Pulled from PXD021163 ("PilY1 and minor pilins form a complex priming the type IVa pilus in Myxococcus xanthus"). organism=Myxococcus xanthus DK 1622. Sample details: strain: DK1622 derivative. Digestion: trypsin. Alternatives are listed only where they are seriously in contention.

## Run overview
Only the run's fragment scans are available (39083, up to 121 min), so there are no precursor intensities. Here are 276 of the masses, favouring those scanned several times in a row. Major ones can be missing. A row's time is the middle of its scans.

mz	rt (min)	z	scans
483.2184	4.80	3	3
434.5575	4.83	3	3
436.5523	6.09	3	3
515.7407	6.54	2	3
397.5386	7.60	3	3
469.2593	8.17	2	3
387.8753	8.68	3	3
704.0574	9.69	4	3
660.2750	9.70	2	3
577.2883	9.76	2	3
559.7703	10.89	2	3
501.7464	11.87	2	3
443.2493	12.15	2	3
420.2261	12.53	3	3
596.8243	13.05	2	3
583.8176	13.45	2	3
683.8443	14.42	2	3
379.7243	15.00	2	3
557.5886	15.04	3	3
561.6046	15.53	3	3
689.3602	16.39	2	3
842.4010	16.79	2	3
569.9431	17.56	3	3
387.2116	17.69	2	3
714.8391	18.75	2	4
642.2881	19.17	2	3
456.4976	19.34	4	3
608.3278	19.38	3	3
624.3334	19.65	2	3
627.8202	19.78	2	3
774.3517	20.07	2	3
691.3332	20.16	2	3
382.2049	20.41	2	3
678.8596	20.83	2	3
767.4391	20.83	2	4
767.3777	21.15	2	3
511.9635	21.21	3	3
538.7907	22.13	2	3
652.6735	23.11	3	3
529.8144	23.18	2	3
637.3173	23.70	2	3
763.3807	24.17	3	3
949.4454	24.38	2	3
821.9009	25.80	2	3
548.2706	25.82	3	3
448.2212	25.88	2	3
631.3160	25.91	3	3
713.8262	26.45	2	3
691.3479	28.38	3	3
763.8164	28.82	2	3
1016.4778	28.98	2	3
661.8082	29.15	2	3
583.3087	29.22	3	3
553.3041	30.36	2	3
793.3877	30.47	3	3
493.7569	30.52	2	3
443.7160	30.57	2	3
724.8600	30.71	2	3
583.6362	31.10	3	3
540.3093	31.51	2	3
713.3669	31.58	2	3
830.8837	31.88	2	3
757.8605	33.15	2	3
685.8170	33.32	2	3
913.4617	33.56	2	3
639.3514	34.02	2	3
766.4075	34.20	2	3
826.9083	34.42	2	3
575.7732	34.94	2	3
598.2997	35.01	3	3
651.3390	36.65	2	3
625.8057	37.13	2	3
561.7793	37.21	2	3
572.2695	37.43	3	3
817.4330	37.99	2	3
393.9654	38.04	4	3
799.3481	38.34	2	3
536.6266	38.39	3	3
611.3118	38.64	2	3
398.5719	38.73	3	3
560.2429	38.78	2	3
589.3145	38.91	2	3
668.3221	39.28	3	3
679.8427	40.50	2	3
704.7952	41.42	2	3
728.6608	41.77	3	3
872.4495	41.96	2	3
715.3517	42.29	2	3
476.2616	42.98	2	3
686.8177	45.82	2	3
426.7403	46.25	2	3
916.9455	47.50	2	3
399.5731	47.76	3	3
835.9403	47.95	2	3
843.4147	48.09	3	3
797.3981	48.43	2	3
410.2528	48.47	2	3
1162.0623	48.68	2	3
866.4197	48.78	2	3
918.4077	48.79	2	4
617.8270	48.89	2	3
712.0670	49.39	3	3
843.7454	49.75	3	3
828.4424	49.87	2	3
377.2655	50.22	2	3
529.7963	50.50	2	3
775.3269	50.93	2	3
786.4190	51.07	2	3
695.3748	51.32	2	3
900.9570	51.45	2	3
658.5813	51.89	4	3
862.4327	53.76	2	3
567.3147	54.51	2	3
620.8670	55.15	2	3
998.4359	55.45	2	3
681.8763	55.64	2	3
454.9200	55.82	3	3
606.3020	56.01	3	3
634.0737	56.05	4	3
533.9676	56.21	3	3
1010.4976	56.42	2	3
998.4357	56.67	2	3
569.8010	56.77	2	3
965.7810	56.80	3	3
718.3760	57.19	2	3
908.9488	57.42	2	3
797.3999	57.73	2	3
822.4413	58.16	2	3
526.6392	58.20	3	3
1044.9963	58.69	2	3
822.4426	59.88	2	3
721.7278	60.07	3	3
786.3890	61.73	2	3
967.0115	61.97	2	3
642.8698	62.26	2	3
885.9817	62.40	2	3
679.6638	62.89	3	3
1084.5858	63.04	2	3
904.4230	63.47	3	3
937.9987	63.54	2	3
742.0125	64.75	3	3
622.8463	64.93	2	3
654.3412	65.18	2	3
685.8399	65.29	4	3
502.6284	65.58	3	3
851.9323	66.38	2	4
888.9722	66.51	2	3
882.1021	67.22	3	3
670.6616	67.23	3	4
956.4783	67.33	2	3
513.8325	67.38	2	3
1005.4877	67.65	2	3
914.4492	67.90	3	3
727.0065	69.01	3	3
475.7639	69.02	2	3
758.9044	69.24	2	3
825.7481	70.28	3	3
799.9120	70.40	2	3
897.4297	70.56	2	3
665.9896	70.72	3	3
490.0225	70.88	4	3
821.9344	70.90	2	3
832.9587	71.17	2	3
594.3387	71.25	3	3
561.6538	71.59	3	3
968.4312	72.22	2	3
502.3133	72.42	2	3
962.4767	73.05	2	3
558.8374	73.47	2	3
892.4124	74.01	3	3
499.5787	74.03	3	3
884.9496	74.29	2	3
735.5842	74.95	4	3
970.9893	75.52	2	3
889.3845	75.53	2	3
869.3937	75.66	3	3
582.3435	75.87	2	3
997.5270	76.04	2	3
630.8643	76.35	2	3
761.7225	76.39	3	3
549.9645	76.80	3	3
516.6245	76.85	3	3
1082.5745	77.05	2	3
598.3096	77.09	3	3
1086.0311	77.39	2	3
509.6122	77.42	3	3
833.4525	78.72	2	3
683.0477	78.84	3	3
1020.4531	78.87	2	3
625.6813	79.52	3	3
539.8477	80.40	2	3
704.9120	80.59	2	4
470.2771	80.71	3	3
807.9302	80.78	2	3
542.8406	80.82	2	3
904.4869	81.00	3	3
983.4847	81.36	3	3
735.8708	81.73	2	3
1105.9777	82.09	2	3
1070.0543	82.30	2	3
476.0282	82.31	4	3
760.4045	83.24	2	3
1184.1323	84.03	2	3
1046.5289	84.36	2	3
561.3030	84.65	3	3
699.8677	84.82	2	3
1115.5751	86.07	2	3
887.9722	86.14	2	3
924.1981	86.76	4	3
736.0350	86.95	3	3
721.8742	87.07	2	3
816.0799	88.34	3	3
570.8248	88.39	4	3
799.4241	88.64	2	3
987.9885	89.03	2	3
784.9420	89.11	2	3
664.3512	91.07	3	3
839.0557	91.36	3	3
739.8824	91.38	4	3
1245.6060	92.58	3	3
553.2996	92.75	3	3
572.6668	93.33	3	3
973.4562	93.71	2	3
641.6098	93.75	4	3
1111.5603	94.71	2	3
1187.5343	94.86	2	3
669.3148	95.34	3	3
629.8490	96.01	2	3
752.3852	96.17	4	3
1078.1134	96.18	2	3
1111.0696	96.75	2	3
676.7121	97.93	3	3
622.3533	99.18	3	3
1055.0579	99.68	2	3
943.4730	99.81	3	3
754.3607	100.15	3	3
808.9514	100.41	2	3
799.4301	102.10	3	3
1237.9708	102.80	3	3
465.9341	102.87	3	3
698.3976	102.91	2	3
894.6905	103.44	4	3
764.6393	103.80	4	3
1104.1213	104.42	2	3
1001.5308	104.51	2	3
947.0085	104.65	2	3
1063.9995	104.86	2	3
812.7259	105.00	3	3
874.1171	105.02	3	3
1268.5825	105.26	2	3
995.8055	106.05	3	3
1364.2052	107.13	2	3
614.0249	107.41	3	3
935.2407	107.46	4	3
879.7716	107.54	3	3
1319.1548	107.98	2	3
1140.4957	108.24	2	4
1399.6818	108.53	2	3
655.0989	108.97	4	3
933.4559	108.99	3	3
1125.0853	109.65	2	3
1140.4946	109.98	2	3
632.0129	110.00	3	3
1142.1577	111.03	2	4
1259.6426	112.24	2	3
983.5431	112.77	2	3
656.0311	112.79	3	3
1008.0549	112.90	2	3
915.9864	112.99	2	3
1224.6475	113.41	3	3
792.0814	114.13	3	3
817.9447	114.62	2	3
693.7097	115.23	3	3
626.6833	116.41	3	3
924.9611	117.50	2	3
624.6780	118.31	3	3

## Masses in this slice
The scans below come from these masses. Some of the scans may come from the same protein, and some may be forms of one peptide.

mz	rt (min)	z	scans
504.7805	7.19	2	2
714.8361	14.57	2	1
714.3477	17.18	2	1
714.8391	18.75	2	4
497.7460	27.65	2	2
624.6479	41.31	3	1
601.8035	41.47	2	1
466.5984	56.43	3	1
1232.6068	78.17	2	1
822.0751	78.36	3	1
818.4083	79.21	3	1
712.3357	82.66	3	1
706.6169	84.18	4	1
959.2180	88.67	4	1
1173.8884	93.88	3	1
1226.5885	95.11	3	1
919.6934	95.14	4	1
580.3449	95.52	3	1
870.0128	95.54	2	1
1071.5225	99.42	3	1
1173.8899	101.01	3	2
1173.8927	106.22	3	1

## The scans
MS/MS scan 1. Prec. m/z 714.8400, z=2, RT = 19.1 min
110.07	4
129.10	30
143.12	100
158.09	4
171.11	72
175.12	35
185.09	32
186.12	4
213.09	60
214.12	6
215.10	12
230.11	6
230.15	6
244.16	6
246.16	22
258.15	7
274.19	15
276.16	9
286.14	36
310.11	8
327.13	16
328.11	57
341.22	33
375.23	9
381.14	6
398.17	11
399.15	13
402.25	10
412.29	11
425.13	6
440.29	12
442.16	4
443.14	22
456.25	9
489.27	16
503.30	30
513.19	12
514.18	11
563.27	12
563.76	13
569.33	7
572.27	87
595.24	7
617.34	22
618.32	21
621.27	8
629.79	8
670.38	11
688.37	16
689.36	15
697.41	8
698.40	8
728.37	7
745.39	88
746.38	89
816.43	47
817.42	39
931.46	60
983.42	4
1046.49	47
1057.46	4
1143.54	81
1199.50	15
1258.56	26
Candidate peptides:
#1 AVDPDN(+0.98)AGANTQVR 90%
#2 AVDPDNAGAN(+0.98)TQVR 5%
These differ only in where the modification sits.
Annotated peaks, assuming the first: 143.12 (a2); 745.39 (y7); 572.27 (y11 2+); 1143.54 (y11); 171.11 (b2); 213.09 (DP internal); 931.46 (y9); 328.11 (DPD internal); 816.43 (y8); 1046.49 (y10); 286.14 (b3); 175.12 (y1); 185.09 (DP-CO internal); 503.30 (y4); 1258.56 (y12); 617.34 (y5); 443.14 (DPDN(+0.98) internal); 688.37 (y6); 274.19 (y2); 563.76 (y11-NH3 2+); 399.15 (PDN(+0.98)A internal); 215.10 (VD internal); 563.27 (y11-H2O 2+); 402.25 (y3); 621.27 (y12-NH3 2+); 629.79 (y12 2+); 258.15 (a3); 728.37 (y7-NH3); 595.24 (b6-H2O); 230.11 (TQ internal); 158.09 (y1-NH3)

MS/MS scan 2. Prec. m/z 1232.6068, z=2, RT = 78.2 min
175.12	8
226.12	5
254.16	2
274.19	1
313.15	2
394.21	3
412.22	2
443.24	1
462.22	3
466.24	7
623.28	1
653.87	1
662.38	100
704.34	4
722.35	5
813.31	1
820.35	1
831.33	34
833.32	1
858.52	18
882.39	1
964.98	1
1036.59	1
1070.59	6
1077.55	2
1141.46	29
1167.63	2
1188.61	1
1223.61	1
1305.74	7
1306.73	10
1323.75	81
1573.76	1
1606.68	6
Candidate peptides:
#1 YFPQSVC(+57.02)SGDPRPDSVVLWVR 99%
Annotated peaks: 662.38 (y11 2+); 1323.75 (y11); 1141.46 (b10); 858.52 (y7); 1306.73 (y11-NH3); 175.12 (y1); 466.24 (DPRP internal); 1305.74 (y11-H2O); 1606.68 (b14); 1070.59 (y9); 226.12 (PQ internal); 722.35 (b6); 704.34 (b6-H2O); 412.22 (PQSV internal); 313.15 (PQS internal); 254.16 (PR internal); 1077.55 (y19 2+); 1223.61 (p-H2O 2+); 443.24 (y3-NH3); 274.19 (y2); 653.87 (y11-NH3 2+); 623.28 (b5); 882.39 (b7); 964.98 (y17 2+)

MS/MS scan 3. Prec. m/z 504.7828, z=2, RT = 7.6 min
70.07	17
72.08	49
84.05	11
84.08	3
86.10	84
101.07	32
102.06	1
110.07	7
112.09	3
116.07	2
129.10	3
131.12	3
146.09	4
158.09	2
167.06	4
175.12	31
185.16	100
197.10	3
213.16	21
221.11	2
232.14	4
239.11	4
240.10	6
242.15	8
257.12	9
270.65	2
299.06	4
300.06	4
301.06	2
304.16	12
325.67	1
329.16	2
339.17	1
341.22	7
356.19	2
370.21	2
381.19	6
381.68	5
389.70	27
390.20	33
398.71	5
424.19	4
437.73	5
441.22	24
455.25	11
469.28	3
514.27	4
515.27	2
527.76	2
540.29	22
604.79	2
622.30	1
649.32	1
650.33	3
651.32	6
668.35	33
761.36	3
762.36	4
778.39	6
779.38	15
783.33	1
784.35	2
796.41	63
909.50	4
Candidate peptides:
#1 VIQQVHER 99%
Annotated peaks: 185.16 (a2); 86.10 (imm. L/I); 796.41 (y6); 72.08 (imm. V); 668.35 (y5); 390.20 (y6-NH3 2+); 101.07 (imm. Q); 175.12 (y1); 389.70 (y6-H2O 2+); 441.22 (y3); 540.29 (y4); 213.16 (b2); 779.38 (y6-NH3); 304.16 (y2); 455.25 (y7 2+); 84.05 (imm. E-H2O); 257.12 (QQ internal); 242.15 (IQ internal); 341.22 (b3); 110.07 (imm. H); 778.39 (y6-H2O); 651.32 (y5-NH3); 398.71 (y6 2+); 909.50 (y7); 424.19 (y3-NH3); 469.28 (b4); 112.09 (imm. R-NH3); 650.33 (y5-H2O); 356.19 (QQV internal); 158.09 (y1-NH3); 270.65 (y4 2+); 370.21 (IQQ internal); 325.67 (y5-H2O 2+); 102.06 (imm. E)

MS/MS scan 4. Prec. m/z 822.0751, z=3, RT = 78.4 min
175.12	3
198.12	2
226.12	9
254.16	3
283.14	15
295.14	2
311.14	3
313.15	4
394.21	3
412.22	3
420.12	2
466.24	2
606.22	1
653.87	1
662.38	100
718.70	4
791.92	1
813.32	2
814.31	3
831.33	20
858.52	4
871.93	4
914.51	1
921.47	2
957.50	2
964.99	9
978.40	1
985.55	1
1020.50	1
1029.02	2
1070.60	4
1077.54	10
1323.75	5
Same neutral mass as scan 2, at another charge and at about the same time. Shared peaks include scan 2's y1, y7, y9, y11, y11 2+, y17 2+ and y19 2+.
Candidate peptides:
#1 YFPQSVC(+57.02)SGDPRPDSVVLWVR 99%
Annotated peaks: 662.38 (y11 2+); 283.14 (a2); 1077.54 (y19 2+); 964.99 (y17 2+); 226.12 (PQ internal); 1323.75 (y11); 871.93 (y15 2+); 1070.60 (y9); 313.15 (PQS internal); 858.52 (y7); 718.70 (y19 3+); 254.16 (PR internal); 175.12 (y1); 311.14 (b2); 412.22 (PQSV internal); 466.24 (DPRP internal); 921.47 (y16 2+); 420.12 (C(+57.02)SGD internal); 198.12 (PQ-CO internal); 1029.02 (y18 2+); 295.14 (PQS-H2O internal); 653.87 (y11-NH3 2+); 1020.50 (y18-NH3 2+); 791.92 (y14 2+)

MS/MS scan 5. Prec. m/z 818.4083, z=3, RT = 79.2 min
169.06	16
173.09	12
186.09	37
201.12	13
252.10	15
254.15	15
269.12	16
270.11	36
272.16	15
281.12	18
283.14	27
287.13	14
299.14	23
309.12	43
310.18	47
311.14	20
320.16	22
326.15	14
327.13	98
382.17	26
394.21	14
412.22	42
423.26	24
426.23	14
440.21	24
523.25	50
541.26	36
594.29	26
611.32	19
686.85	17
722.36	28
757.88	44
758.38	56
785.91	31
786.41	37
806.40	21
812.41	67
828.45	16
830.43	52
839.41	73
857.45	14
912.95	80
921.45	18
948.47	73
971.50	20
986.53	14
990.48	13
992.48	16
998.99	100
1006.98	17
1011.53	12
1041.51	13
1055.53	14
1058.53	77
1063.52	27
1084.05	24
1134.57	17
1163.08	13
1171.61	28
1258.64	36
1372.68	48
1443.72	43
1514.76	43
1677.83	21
Candidate peptides:
#1 QGTGLTAFYAANSLSNYRDLYK 99%
Annotated peaks: 998.99 (y17 2+); 327.13 (b4-NH3); 912.95 (y15 2+); 1058.53 (y8); 948.47 (y16 2+); 839.41 (y14 2+); 812.41 (p-H2O 3+); 758.38 (b8-H2O); 1372.68 (y11); 310.18 (y2); 757.88 (y13 2+); 1443.72 (y12); 1514.76 (y13); 186.09 (b2); 1258.64 (y10); 541.26 (b6-NH3); 270.11 (b3-NH3); 1171.61 (y9); 722.36 (y12 2+); 283.14 (FY-CO internal); 1063.52 (b11-H2O); 382.17 (AFY internal); 1084.05 (y19 2+); 440.21 (b5-NH3); 423.26 (y3); 320.16 (TAF internal); 1677.83 (y14); 971.50 (y7); 311.14 (FY internal); 611.32 (b7-H2O); 921.45 (b9-H2O); 1006.98 (b19-H2O 2+); 686.85 (y11 2+); 1134.57 (y20 2+); 992.48 (b10-H2O); 169.06 (b2-NH3); 269.12 (b3-H2O); 254.15 (TGL-H2O internal); 272.16 (TGL internal); 287.13 (b3); 326.15 (b4-H2O); 1055.53 (y18 2+); 857.45 (y6); 1163.08 (y21 2+); 990.48 (y17-NH3 2+); 201.12 (SL internal); 173.09 (TA internal)

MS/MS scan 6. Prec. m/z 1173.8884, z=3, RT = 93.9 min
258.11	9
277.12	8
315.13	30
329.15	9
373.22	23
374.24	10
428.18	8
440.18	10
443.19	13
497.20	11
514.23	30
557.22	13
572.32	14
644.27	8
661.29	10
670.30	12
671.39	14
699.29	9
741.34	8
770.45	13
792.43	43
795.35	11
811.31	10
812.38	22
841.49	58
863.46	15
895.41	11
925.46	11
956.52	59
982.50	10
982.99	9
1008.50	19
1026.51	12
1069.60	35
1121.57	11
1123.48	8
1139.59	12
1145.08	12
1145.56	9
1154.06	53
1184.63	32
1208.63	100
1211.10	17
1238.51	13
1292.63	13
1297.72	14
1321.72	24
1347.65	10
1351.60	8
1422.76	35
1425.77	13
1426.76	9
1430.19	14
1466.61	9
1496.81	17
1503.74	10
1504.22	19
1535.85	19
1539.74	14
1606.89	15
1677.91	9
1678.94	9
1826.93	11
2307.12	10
Candidate peptides:
#1 NAEQAFFEYIPMDHGASDAGAIDIN(+0.98)AVVAQPTR 99%
Annotated peaks: 956.52 (y9); 841.49 (y8); 1154.06 (y23 2+); 1069.60 (y10); 1184.63 (y11); 315.13 (b3); 514.23 (b5); 373.22 (y3); 1496.81 (y15); 572.32 (y5); 1430.19 (y27 2+); 1297.72 (y12); 443.19 (b4); 770.45 (y7); 1425.77 (y14); 497.20 (b5-NH3); 1826.93 (y19); 440.18 (FEY internal); 1347.65 (y26-H2O 2+); 982.50 (y20 2+); 2307.12 (y23); 661.29 (b6); 258.11 (EQ internal); 329.15 (AEQ internal); 277.12 (FE internal); 644.27 (b6-NH3)

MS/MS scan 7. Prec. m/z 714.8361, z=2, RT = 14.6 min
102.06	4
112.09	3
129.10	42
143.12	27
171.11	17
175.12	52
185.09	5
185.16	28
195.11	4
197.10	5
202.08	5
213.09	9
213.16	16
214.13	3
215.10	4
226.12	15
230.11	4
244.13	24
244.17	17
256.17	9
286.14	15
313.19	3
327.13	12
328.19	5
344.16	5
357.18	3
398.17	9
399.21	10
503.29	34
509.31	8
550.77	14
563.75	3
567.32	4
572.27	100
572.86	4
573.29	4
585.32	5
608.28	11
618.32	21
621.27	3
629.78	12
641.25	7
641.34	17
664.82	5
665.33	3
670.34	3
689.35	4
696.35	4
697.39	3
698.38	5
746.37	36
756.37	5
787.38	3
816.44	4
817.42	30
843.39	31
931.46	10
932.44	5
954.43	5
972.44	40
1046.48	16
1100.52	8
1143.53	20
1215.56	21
The same precursor as scan 1, but 5 min earlier. A modification may sit on another residue here, which would move the fragments between the two sites. The peaks in common include scan 1's b3, y1, y4, y9, y10, y11, y11 2+ and y12 2+.
Candidate peptides:
#1 AVDPDNAGAN(+0.98)TQVR 99%
Annotated peaks: 572.27 (y11 2+); 175.12 (y1); 746.37 (y7); 503.29 (y4); 817.42 (y8); 143.12 (a2); 618.32 (y5); 1143.53 (y11); 171.11 (b2); 1046.48 (y10); 286.14 (b3); 327.13 (PDN internal); 629.78 (y12 2+); 931.46 (y9); 213.09 (DP internal); 398.17 (PDNA internal); 185.09 (DP-CO internal); 689.35 (y6); 230.11 (TQ internal); 215.10 (VD internal); 563.75 (y11-NH3 2+); 621.27 (y12-NH3 2+); 112.09 (imm. R-NH3)

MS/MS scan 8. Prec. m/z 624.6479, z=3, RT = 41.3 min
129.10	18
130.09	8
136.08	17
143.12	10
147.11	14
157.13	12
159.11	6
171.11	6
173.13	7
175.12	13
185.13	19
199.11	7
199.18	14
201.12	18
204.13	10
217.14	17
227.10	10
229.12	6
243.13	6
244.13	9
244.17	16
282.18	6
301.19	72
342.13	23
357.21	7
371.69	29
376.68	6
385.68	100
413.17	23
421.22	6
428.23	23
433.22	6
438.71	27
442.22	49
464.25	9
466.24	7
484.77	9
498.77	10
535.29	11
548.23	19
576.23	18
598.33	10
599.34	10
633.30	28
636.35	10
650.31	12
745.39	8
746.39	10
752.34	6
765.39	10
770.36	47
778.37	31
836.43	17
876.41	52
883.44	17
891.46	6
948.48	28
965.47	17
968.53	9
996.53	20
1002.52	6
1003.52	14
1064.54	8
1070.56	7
Candidate peptides:
#1 TYRPDHLIPEDAYPGK 99%
Annotated peaks: 385.68 (b6 2+); 301.19 (y3); 876.41 (y8); 442.22 (b7 2+); 770.36 (b6); 633.30 (b5); 438.71 (y8 2+); 413.17 (PEDA internal); 342.13 (PED internal); 996.53 (b8); 576.23 (PEDAY internal); 129.10 (y1-H2O); 136.08 (imm. Y); 883.44 (b7); 147.11 (y1); 650.31 (y6); 535.29 (y5); 204.13 (y2); 227.10 (PE internal); 498.77 (b8 2+); 968.53 (a8); 464.25 (y4); 130.09 (y1-NH3); 199.11 (PE-CO internal); 752.34 (b6-H2O); 433.22 (b7-H2O 2+); 421.22 (b3); 376.68 (b6-H2O 2+)
Probable second peptide in the scan: LSVGIGADYQPK [z=2] - 201.12 (b2); 244.17 (y2); 357.21 (b4); 778.37 (y7); 891.46 (y8); 948.48 (y9)

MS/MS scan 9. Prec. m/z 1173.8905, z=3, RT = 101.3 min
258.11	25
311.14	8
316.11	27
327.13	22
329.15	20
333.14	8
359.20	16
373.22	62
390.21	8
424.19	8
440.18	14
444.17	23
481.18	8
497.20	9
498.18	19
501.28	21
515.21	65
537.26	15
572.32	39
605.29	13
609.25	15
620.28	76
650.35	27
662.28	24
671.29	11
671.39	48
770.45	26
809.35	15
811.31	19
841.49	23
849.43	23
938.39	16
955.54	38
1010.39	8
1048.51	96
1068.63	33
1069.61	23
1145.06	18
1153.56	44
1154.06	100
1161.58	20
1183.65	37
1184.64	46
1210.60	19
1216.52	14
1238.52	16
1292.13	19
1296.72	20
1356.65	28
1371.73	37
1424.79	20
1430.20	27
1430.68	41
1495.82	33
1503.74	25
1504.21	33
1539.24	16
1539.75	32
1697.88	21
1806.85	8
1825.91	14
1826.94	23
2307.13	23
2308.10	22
Same precursor as scan 6, but 7 min later. A modification may sit on another residue here, which would move the fragments between the two sites. Shared peaks include scan 6's y3, y5, y7 and y8.
Candidate peptides:
#1 N(+0.98)AEQAFFEYIPMDHGASDAGAIDINAVVAQPTR 98%
Annotated peaks: 1154.06 (y23 2+ M+1); 515.21 (b5); 373.22 (y3); 671.39 (y6); 1184.64 (y11 M+1); 1153.56 (y23 2+); 572.32 (y5); 955.54 (y9); 1183.65 (y11); 1495.82 (y15); 1068.63 (y10); 316.11 (b3); 770.45 (y7); 258.11 (EQ internal); 662.28 (b6); 444.17 (b4); 841.49 (y8); 501.28 (y4); 1697.88 (y17); 1296.72 (y12); 329.15 (AEQ internal); 1424.79 (y14); 498.18 (b5-NH3); 1145.06 (y23-NH3 2+); 938.39 (b8); 809.35 (b7); 609.25 (PMDHGA internal); 440.18 (FEY internal); 497.20 (b5-H2O); 424.19 (FFE internal); 311.14 (AEQ-H2O internal); 481.18 (PMDH internal)

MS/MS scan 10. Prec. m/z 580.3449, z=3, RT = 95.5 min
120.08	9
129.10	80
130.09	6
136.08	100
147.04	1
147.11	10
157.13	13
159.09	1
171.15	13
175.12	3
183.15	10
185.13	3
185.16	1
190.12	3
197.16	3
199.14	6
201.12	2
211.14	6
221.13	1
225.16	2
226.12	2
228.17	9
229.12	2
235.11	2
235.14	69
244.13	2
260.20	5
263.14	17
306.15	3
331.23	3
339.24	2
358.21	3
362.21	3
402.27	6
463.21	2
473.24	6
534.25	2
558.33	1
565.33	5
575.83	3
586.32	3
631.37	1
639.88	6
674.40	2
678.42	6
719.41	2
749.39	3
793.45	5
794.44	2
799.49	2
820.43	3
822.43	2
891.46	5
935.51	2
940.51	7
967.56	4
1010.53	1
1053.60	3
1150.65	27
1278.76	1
Candidate peptides:
#1 YVVVKPIFDLYAAIK 99%
Annotated peaks: 136.08 (imm. Y); 129.10 (y1-H2O); 235.14 (a2); 1150.65 (y10); 263.14 (b2); 157.13 (AI-CO internal); 171.15 (VV-CO internal); 147.11 (y1); 183.15 (PI-CO internal); 228.17 (VK internal); 120.08 (imm. F); 940.51 (y8); 211.14 (PI internal); 473.24 (PIFD internal); 199.14 (VV internal); 639.88 (y11 2+); 678.42 (y6); 130.09 (y1-NH3); 402.27 (y4); 565.33 (y5); 260.20 (y2); 793.45 (y7); 575.83 (y10 2+); 185.13 (AI internal); 586.32 (PIFDL internal); 362.21 (b3); 358.21 (PIF internal); 1053.60 (y9); 749.39 (PIFDLY internal); 306.15 (YAA internal); 331.23 (y3); 201.12 (DL-CO internal); 339.24 (KPI internal); 229.12 (DL internal); 235.11 (YA internal); 1278.76 (y11); 631.37 (y11-NH3 2+)

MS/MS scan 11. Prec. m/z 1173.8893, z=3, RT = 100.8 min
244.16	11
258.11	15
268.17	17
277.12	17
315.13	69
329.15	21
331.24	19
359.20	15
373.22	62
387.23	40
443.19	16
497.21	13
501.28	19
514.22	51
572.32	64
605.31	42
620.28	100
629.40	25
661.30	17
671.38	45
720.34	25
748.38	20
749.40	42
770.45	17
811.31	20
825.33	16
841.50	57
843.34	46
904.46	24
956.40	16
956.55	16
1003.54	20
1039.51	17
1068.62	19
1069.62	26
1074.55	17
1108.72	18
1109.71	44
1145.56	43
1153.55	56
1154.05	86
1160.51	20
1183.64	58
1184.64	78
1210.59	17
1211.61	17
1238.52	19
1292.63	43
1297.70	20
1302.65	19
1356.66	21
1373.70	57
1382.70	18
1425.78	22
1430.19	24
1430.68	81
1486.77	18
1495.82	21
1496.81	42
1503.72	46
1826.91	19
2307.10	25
The same precursor as scan 6, but 7 min later. Recurring here: that scan's y11, y12, y14, y15, y19, y23, y23 2+ and y27 2+.
Candidate peptides:
#1 NAEQAFFEYIPMDHGASDAGAIDIN(+0.98)AVVAQPTR 80%
Annotated peaks: 1154.05 (y23 2+); 1184.64 (y11); 315.13 (b3); 572.32 (y5); 373.22 (y3); 841.50 (y8); 514.22 (b5); 1503.72 (y28 2+); 671.38 (y6); 1145.56 (y23-NH3 2+); 1496.81 (y15); 1069.62 (y10); 2307.10 (y23); 1430.19 (y27 2+); 1425.78 (y14); 329.15 (AEQ internal); 1356.66 (y26 2+); 1297.70 (y12); 501.28 (y4); 1826.91 (y19); 277.12 (FE internal); 661.30 (b6); 1210.59 (y24 2+); 770.45 (y7); 443.19 (b4); 258.11 (EQ internal); 497.21 (b5-NH3)

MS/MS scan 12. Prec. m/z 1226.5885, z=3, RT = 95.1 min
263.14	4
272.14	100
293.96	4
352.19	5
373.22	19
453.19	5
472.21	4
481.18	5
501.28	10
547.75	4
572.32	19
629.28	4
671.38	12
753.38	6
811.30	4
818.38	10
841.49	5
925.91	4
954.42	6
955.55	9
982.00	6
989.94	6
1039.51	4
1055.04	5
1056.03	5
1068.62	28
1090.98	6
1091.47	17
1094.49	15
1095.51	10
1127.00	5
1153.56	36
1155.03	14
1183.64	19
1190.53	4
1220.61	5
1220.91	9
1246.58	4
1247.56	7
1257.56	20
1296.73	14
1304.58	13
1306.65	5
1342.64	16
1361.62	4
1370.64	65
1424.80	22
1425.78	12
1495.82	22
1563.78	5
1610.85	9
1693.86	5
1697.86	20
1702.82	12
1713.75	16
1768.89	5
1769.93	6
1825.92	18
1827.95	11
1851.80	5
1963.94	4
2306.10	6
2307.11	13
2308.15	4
Candidate peptides:
#1 RN(+0.98)AEQAFFEYIPMDHGASDAGAIDINAVVAQPTR selected as M+2 90%
Annotated peaks: 272.14 (b2); 1370.64 (b11); 1153.56 (y23 2+); 1068.62 (y10); 1495.82 (y15); 1424.80 (y14); 1257.56 (b10); 1697.86 (y17); 572.32 (y5); 1183.64 (y11); 373.22 (y3); 1825.92 (y19); 1713.75 (b14); 1342.64 (a11); 1094.49 (b9); 1296.73 (y12); 1304.58 (b24 2+); 2307.11 (y23 M+1); 671.38 (y6); 1702.82 (y32 2+); 818.38 (b7); 501.28 (y4); 1610.85 (y16); 982.00 (y20 2+); 1090.98 (b19 2+); 2306.10 (y23); 954.42 (b16 2+); 989.94 (b17 2+); 1768.89 (y18); 481.18 (PMDH internal); 841.49 (y8); 472.21 (b4); 925.91 (b15 2+); 629.28 (b10 2+); 547.75 (b9 2+); 1190.53 (b22 2+); 1039.51 (y21 2+)

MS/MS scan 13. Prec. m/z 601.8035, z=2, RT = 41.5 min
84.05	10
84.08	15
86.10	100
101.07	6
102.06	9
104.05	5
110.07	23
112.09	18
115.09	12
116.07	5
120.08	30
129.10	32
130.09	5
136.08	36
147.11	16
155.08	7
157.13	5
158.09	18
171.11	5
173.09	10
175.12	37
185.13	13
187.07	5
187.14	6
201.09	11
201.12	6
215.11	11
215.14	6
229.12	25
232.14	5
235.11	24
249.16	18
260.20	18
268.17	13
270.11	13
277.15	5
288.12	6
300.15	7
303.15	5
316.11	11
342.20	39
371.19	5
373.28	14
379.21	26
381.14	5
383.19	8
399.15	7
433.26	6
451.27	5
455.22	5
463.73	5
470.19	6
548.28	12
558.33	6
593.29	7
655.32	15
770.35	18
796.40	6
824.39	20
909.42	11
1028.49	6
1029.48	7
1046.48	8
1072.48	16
Candidate peptides:
#1 IYRDFEFGR 99%
Annotated peaks: 86.10 (imm. L/I); 175.12 (y1); 136.08 (imm. Y); 120.08 (imm. F); 379.21 (y3); 824.39 (b6); 770.35 (y6); 249.16 (a2); 112.09 (imm. R-NH3); 158.09 (y1-NH3); 1072.48 (y8-NH3); 655.32 (y5); 548.28 (b4); 909.42 (y7-NH3); 215.11 (y2-NH3); 84.05 (imm. E-H2O); 102.06 (imm. E); 593.29 (p-NH3 2+); 1029.48 (b8 M+1); 796.40 (a6); 433.26 (b3); 1028.49 (b8); 455.22 (y7-NH3 2+); 232.14 (y2); 463.73 (y7 2+); 277.15 (b2)

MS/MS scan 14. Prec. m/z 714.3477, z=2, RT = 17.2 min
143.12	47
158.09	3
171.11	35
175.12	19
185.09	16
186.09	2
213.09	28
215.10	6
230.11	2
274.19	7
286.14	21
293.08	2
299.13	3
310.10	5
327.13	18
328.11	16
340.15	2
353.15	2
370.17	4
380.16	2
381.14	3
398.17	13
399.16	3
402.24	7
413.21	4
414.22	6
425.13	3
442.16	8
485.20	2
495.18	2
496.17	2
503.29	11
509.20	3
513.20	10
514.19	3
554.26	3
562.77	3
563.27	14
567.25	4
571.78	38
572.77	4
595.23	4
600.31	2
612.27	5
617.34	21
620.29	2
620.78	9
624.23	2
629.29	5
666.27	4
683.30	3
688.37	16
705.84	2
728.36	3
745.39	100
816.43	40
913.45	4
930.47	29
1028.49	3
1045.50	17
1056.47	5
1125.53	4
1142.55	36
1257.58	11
Relative to scan 7, this peptide measures about 0.98 Da lighter. Recurring here: that scan's b2, b3, y1 and y4. Moved by the same mass: scan 7's y5 to 617.34, y6 to 688.37, y7 to 745.39, y8 to 816.43, y9 to 930.47.
Candidate peptides:
#1 AVDPDNAGANTQVR 99%
Annotated peaks: 745.39 (y7); 143.12 (a2); 816.43 (y8); 571.78 (y11 2+); 1142.55 (y11); 171.11 (b2); 930.47 (y9); 213.09 (DP internal); 286.14 (b3); 617.34 (y5); 175.12 (y1); 327.13 (PDN internal); 1045.50 (y10); 185.09 (DP-CO internal); 328.11 (DPD internal); 688.37 (y6); 563.27 (y11-NH3 2+); 398.17 (PDNA internal); 503.29 (y4); 1257.58 (y12); 620.78 (y12-NH3 2+); 442.16 (DPDN internal); 274.19 (y2); 402.24 (y3); 215.10 (VD internal); 629.29 (y12 2+); 612.27 (b6); 1125.53 (y11-NH3); 595.23 (b6-NH3); 666.27 (b7-NH3); 913.45 (y9-NH3); 728.36 (y7-NH3); 562.77 (y11-H2O 2+); 683.30 (b7); 158.09 (y1-NH3); 705.84 (p-NH3 2+); 620.29 (y12-H2O 2+); 230.11 (TQ internal); 186.09 (NA internal); 600.31 (y5-NH3)

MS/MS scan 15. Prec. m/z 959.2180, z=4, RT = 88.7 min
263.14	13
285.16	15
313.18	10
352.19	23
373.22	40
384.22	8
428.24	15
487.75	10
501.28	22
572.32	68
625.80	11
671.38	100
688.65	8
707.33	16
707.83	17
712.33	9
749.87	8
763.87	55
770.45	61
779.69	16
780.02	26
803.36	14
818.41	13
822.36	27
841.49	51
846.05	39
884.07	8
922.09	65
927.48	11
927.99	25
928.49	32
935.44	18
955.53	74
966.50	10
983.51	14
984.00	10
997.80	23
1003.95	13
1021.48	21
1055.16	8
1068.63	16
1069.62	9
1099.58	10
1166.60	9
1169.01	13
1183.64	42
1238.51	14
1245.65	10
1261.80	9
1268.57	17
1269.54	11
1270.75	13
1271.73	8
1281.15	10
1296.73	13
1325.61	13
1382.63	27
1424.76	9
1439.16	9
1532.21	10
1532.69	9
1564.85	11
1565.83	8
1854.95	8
Candidate peptides:
#1 RRN(+0.98)AEQAFFEYIPMDHGASDAGAIDINAVVAQPTR selected as M+2 85%
#2 RRNAEQ(+0.98)AFFEYIPMDHGASDAGAIDINAVVAQPTR selected as M+2 5%
Annotated peaks, assuming the first: 671.38 (y6); 955.53 (y9); 572.32 (y5); 922.09 (b25 3+); 770.45 (y7); 763.87 (b12 2+); 841.49 (y8); 1183.64 (y11); 373.22 (y3); 846.05 (b23 3+); 1382.63 (b25 2+); 822.36 (b22 3+); 780.02 (b20 3+ M+1); 997.80 (b27 3+); 501.28 (y4); 1021.48 (b28 3+); 935.44 (b15 2+); 1268.57 (b23 2+); 707.83 (b11 2+ M+1); 779.69 (b20 3+); 1068.63 (y10); 707.33 (b11 2+); 428.24 (b3); 285.16 (NAV internal); 803.36 (b21 3+); 1169.01 (b20 2+); 1003.95 (b16 2+); 1296.73 (y12); 625.80 (b10 2+); 487.75 (b8 2+); 1439.16 (b26 2+); 1166.60 (y11-NH3); 712.33 (b18 3+); 688.65 (b17 3+); 384.22 (NAVV internal)

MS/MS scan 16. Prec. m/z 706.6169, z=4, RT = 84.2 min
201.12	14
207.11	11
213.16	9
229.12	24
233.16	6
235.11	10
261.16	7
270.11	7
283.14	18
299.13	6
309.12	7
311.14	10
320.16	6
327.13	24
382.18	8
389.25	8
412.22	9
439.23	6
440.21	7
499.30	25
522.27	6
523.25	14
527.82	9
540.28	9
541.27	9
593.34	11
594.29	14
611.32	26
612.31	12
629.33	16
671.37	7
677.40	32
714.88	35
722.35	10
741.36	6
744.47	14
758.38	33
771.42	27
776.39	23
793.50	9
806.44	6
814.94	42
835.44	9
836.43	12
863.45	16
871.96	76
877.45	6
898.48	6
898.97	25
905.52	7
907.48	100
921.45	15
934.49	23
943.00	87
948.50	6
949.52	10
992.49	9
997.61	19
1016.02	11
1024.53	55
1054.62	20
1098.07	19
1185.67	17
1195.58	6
Against scan 5, this peptide measures about 370.24 Da heavier. Shifted by that mass, divided by the ion's charge: that scan's y3 to 793.50 (y6 here), y11 2+ to 871.96 (y14 2+ here), y12 2+ to 907.48 (y15 2+ here), y13 2+ to 943.00 (y16 2+ here), y14 2+ to 1024.53 (y17 2+ here).
Candidate peptides:
#1 QGTGLTAFYAANSLSNYRDLYKTLR 90%
Annotated peaks: 907.48 (y15 2+); 943.00 (y16 2+); 871.96 (y14 2+); 1024.53 (y17 2+); 814.94 (y13 2+); 714.88 (y11 2+); 758.38 (b8-H2O); 771.42 (y12 2+); 611.32 (b7-H2O); 898.97 (y15-NH3 2+); 327.13 (b4-NH3); 229.12 (DL internal); 934.49 (y16-NH3 2+); 776.39 (b8); 1098.07 (y18 2+); 283.14 (FY-CO internal); 863.45 (y14-NH3 2+); 629.33 (b7); 921.45 (b9-H2O); 201.12 (SL internal); 207.11 (YA-CO internal); 1016.02 (y17-NH3 2+); 311.14 (FY internal); 235.11 (YA internal); 793.50 (y6); 540.28 (b6-H2O); 992.49 (b10-H2O); 541.27 (b6-NH3); 382.18 (AFY internal); 389.25 (y3); 270.11 (b3-NH3); 440.21 (b5-NH3); 671.37 (y10 2+); 320.16 (TAF internal); 439.23 (b5-H2O); 806.44 (y13-NH3 2+); 898.48 (y15-H2O 2+); 1195.58 (b12)

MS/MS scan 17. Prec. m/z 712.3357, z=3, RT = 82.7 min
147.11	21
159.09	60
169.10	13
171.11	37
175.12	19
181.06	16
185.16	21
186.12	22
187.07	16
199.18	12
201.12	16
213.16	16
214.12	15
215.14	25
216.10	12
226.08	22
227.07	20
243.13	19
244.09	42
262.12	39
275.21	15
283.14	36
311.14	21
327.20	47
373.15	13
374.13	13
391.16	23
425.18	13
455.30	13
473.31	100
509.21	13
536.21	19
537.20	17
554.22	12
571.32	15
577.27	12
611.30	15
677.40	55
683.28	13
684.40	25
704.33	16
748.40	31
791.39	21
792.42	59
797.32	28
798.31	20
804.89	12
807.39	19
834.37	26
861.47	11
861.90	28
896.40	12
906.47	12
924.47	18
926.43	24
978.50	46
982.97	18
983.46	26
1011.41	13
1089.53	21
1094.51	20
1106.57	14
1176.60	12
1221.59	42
Candidate peptides:
#1 QDFYFNVDQWDGFPTKK 99%
Annotated peaks: 473.31 (y4); 159.09 (imm. W); 792.42 (y7); 677.40 (y6); 327.20 (PTK internal); 978.50 (y8); 1221.59 (y10); 244.09 (b2); 262.12 (FN internal); 283.14 (FY-CO internal); 797.32 (b6-H2O); 391.16 (b3); 226.08 (b2-H2O); 186.12 (NV-CO internal); 147.11 (y1); 791.39 (y13 2+); 311.14 (FY internal); 1089.53 (y9-NH3); 227.07 (b2-NH3); 798.31 (b6-NH3); 536.21 (b4-H2O); 537.20 (b4-NH3); 275.21 (y2); 214.12 (NV internal); 611.30 (y10 2+); 1106.57 (y9); 455.30 (y4-H2O); 683.28 (b5-H2O); 1011.41 (b8-H2O); 373.15 (b3-H2O); 374.13 (b3-NH3); 425.18 (YFN internal); 896.40 (b7-H2O); 216.10 (a2); 554.22 (b4)

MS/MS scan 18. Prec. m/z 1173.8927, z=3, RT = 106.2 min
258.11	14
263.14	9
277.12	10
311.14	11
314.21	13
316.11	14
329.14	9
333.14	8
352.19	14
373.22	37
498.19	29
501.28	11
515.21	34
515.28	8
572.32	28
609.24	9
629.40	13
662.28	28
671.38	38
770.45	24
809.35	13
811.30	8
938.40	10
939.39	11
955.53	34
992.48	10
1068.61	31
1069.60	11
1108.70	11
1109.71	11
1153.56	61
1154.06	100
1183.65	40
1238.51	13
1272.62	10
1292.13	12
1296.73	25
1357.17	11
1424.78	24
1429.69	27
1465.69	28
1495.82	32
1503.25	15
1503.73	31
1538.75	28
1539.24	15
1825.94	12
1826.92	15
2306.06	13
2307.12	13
The same precursor as scan 9, but 5 min later. Shared peaks include that scan's y7, y9, y10, y11, y12, y14, y15 and y23 2+.
Candidate peptides:
#1 N(+0.98)AEQAFFEYIPMDHGASDAGAIDINAVVAQPTR 95%
Annotated peaks: 1154.06 (y23 2+ M+1); 1153.56 (y23 2+); 1183.65 (y11); 671.38 (y6); 373.22 (y3); 515.21 (b5); 955.53 (y9); 1495.82 (y15); 1068.61 (y10); 498.19 (b5-NH3); 1465.69 (b28-H2O 2+); 662.28 (b6); 1538.75 (y29 2+); 572.32 (y5); 1429.69 (y27 2+); 1296.73 (y12); 770.45 (y7); 1424.78 (y14); 1503.25 (y28 2+); 316.11 (b3); 258.11 (EQ internal); 809.35 (b7); 1825.94 (y19); 501.28 (y4); 311.14 (AEQ-H2O internal); 938.40 (b8); 277.12 (FE internal); 609.24 (PMDHGA internal); 329.14 (AEQ internal)

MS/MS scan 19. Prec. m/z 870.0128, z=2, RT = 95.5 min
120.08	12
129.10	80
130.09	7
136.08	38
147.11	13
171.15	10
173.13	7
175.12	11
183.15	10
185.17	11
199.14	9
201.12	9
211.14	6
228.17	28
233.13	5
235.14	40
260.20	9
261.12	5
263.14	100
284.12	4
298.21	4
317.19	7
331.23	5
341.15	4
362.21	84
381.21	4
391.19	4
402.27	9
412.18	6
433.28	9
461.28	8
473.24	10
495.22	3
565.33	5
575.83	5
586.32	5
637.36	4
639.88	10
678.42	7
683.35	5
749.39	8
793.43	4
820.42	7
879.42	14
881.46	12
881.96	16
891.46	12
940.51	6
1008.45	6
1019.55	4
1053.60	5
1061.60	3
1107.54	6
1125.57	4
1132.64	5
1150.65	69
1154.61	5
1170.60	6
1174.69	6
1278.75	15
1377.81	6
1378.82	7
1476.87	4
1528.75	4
Same neutral mass as scan 10, at another charge and at about the same time. Shared peaks include that scan's y5, y6, y8, y9, y10, y10 2+, y11 and y11 2+.
Candidate peptides:
#1 YVVVKPIFDLYAAIK 99%
Annotated peaks: 263.14 (b2); 362.21 (b3); 129.10 (y1-H2O); 1150.65 (y10); 235.14 (a2); 136.08 (imm. Y); 228.17 (VK internal); 1278.75 (y11); 147.11 (y1); 120.08 (imm. F); 171.15 (VV-CO internal); 473.24 (PIFD internal); 639.88 (y11 2+); 183.15 (PI-CO internal); 402.27 (y4); 260.20 (y2); 199.14 (VV internal); 433.28 (a4); 461.28 (b4); 749.39 (PIFDLY internal); 678.42 (y6); 130.09 (y1-NH3); 1378.82 (y12 M+1); 940.51 (y8); 211.14 (PI internal); 1377.81 (y12); 1174.69 (b10); 565.33 (y5); 586.32 (PIFDL internal); 575.83 (y10 2+); 1132.64 (y10-H2O); 331.23 (y3); 1053.60 (y9); 298.21 (VVV internal); 1061.60 (b9)

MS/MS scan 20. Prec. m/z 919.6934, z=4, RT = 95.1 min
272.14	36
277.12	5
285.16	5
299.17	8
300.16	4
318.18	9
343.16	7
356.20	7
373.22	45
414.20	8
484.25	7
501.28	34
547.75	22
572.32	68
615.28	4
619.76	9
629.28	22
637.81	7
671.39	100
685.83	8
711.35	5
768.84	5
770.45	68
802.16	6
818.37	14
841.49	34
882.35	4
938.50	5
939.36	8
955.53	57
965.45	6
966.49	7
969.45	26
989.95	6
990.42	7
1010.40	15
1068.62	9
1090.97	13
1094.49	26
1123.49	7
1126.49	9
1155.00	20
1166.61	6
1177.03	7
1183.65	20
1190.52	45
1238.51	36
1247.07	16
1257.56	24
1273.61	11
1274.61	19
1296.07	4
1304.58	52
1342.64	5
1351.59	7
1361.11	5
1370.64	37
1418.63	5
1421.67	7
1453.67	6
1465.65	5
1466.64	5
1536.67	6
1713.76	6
Relative to scan 18, this peptide measures about 156.09 Da heavier. Shared peaks include scan 18's y3, y4, y5, y6, y7, y9, y10 and y11. Shifted by that mass: that scan's b6 to 818.37 (b7 here), b7 to 965.45 (b8 here), b8 to 1094.49 (b9 here).
Candidate peptides:
#1 RN(+0.98)AEQAFFEYIPMDHGASDAGAIDINAVVAQPTR 95%
Annotated peaks: 671.39 (y6); 572.32 (y5); 770.45 (y7); 955.53 (y9); 1304.58 (b24 2+); 1190.52 (b22 2+); 373.22 (y3); 1370.64 (b11); 272.14 (b2); 501.28 (y4); 841.49 (y8); 969.45 (b27 3+); 1094.49 (b9); 1257.56 (b10); 629.28 (b10 2+); 547.75 (b9 2+); 1183.65 (y11); 1155.00 (b21 2+); 1247.07 (b23 2+); 818.37 (b7); 1090.97 (b19 2+); 1126.49 (b20 2+); 1068.62 (y10); 685.83 (b11 2+); 414.20 (DINA internal); 299.17 (INA internal); 356.20 (y3-NH3); 343.16 (DIN internal); 484.25 (y4-NH3); 1453.67 (b27 2+); 965.45 (b8); 989.95 (b17 2+); 1713.76 (b14); 1166.61 (y11-NH3); 1342.64 (a11); 938.50 (y9-NH3); 1361.11 (b25 2+); 285.16 (NAV internal); 277.12 (FE internal); 1296.07 (b24-NH3 2+); 300.16 (AID internal)

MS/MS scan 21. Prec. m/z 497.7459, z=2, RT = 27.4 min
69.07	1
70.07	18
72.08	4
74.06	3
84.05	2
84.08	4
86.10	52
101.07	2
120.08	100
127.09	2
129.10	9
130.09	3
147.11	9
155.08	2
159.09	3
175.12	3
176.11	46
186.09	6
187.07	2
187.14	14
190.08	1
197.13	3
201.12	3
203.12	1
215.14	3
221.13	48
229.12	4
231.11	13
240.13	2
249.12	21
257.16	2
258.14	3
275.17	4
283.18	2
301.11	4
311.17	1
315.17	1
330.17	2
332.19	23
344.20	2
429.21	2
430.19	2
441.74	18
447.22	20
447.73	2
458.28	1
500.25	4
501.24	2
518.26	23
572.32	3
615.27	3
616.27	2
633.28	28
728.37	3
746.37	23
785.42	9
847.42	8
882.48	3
Candidate peptides:
#1 FTIDAN(+0.98)GQK 99%
Annotated peaks: 120.08 (imm. F); 86.10 (imm. L/I); 221.13 (a2); 633.28 (y6); 332.19 (y3); 746.37 (y7); 518.26 (y5); 249.12 (b2); 447.22 (y4); 187.14 (TI-CO internal); 231.11 (b2-H2O); 129.10 (y1-H2O); 147.11 (y1); 847.42 (y8); 84.08 (imm. K-NH3); 301.11 (N(+0.98)GQ internal); 229.12 (ID internal); 275.17 (y2); 258.14 (y2-NH3); 615.27 (y6-H2O); 130.09 (y1-NH3); 74.06 (imm. T); 215.14 (TI internal); 201.12 (ID-CO internal); 197.13 (TI-H2O internal); 430.19 (y4-NH3); 429.21 (y4-H2O); 101.07 (imm. Q); 84.05 (imm. Q-NH3); 257.16 (y2-H2O); 344.20 (b3-H2O); 187.07 (DA internal); 330.17 (TID internal); 315.17 (y3-NH3)

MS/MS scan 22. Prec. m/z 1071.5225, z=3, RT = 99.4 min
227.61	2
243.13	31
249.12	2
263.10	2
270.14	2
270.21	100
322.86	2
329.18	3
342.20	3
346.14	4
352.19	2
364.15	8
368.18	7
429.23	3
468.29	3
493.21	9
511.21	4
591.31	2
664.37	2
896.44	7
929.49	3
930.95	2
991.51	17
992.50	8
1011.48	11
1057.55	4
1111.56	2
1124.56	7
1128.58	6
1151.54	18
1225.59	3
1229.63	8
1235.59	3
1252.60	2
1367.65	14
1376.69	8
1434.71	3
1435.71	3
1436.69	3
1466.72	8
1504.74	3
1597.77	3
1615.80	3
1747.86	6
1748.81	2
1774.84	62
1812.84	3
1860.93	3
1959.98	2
Candidate peptides:
#1 LEVSTSESFSSVVLDQQFTAQAQFDHALK 90%
Annotated peaks: 243.13 (b2); 364.15 (ESF internal); 1229.63 (y11); 1376.69 (y12); 1747.86 (y15); 1128.58 (y10); 346.14 (ESF-H2O internal); 1057.55 (y9); 342.20 (b3); 929.49 (y8); 1504.74 (y13); 1235.59 (b12-H2O); 1860.93 (y16); 1615.80 (y14-NH3); 429.23 (b4); 1225.59 (y22-NH3 2+); 468.29 (y4); 1111.56 (y10-NH3); 1959.98 (y17); 930.95 (y16 2+)

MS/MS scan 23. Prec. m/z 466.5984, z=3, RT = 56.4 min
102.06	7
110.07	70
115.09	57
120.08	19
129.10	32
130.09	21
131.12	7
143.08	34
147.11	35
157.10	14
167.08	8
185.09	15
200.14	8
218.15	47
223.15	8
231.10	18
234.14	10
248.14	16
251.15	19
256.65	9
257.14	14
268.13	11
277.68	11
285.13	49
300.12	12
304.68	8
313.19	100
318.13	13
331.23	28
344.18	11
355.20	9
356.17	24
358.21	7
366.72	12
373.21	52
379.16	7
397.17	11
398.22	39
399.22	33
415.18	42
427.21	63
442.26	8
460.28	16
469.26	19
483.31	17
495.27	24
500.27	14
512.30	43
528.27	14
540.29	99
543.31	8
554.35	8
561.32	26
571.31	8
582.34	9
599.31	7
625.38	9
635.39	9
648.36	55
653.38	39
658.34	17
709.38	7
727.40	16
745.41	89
Candidate peptides:
#1 AAFHLIPSTEIAK 99%
Annotated peaks: 540.29 (b5); 745.41 (y7); 110.07 (imm. H); 427.21 (b4); 115.09 (a2); 648.36 (y6); 373.21 (y7 2+); 285.13 (FH internal); 218.15 (y2); 512.30 (a5); 415.18 (PSTE internal); 398.22 (FHL internal); 653.38 (b6); 147.11 (y1); 143.08 (b2); 399.22 (a4); 129.10 (y1-H2O); 331.23 (y3); 561.32 (y5); 356.17 (AFH internal); 130.09 (y1-NH3); 469.26 (AFHL internal); 251.15 (HL internal); 120.08 (imm. F); 231.10 (TE internal); 727.40 (y7-H2O); 460.28 (y4); 185.09 (PS internal); 528.27 (PSTEI internal); 157.10 (PS-CO internal); 257.14 (FH-CO internal); 318.13 (STE internal); 300.12 (STE-H2O internal); 344.18 (TEI internal); 625.38 (a6); 442.26 (y4-H2O); 200.14 (y2-H2O); 543.31 (y5-H2O); 167.08 (PS-H2O internal); 223.15 (HL-CO internal); 102.06 (imm. E); 599.31 (PSTEIA internal)

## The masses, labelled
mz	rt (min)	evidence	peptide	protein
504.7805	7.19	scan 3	VIQQVHER	Alkaline phosphatase (Q1DCH7)
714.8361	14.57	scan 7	AVDPDNAGAN(+0.98)TQVR	Alkaline phosphatase (Q1DCH7)
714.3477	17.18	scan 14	AVDPDNAGANTQVR	Alkaline phosphatase (Q1DCH7)
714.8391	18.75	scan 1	AVDPDN(+0.98)AGANTQVR (site uncertain)	Alkaline phosphatase (Q1DCH7)
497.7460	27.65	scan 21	FTIDAN(+0.98)GQK	Alkaline phosphatase (Q1DCH7)
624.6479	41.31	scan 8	TYRPDHLIPEDAYPGK	Alkaline phosphatase (Q1DCH7)
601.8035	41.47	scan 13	IYRDFEFGR	Alkaline phosphatase (Q1DCH7)
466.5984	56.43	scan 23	AAFHLIPSTEIAK	Alkaline phosphatase (Q1DCH7)
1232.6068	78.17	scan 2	YFPQSVC(+57.02)SGDPRPDSVVLWVR	Alkaline phosphatase (Q1DCH7)
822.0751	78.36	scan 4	YFPQSVC(+57.02)SGDPRPDSVVLWVR	Alkaline phosphatase (Q1DCH7)
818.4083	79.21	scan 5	QGTGLTAFYAANSLSNYRDLYK	Alkaline phosphatase (Q1DCH7)
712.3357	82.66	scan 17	QDFYFNVDQWDGFPTKK	Alkaline phosphatase (Q1DCH7)
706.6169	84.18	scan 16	QGTGLTAFYAANSLSNYRDLYKTLR	Alkaline phosphatase (Q1DCH7)
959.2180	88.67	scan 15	RRN(+0.98)AEQAFFEYIPMDHGASDAGAIDINAVVAQPTR selected as M+2	Alkaline phosphatase (Q1DCH7)
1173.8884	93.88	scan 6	NAEQAFFEYIPMDHGASDAGAIDIN(+0.98)AVVAQPTR	Alkaline phosphatase (Q1DCH7)
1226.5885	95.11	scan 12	RN(+0.98)AEQAFFEYIPMDHGASDAGAIDINAVVAQPTR selected as M+2	Alkaline phosphatase (Q1DCH7)
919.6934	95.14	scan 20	RN(+0.98)AEQAFFEYIPMDHGASDAGAIDINAVVAQPTR	Alkaline phosphatase (Q1DCH7)
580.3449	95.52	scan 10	YVVVKPIFDLYAAIK	Alkaline phosphatase (Q1DCH7)
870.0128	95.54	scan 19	YVVVKPIFDLYAAIK	Alkaline phosphatase (Q1DCH7)
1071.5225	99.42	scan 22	LEVSTSESFSSVVLDQQFTAQAQFDHALK	Alkaline phosphatase (Q1DCH7)
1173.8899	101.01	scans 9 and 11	N(+0.98)AEQAFFEYIPMDHGASDAGAIDINAVVAQPTR	Alkaline phosphatase (Q1DCH7)
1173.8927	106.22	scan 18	N(+0.98)AEQAFFEYIPMDHGASDAGAIDINAVVAQPTR	Alkaline phosphatase (Q1DCH7)

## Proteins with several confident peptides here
- Scans 1, 2, 3, 4, 5, 6, 7, 8, 9, 10, 12, 13, 14, 15, 16, 17, 18, 19, 20, 21, 22 and 23: 15 peptides of Alkaline phosphatase (MXAN_1389, Q1DCH7). These scans cover residues 63-126, 142-150, 236-260, 264-271, 307-350, 361-376, 505-519, 578-594 and 700-712 of its 741 residues. Scan 11 may belong here too.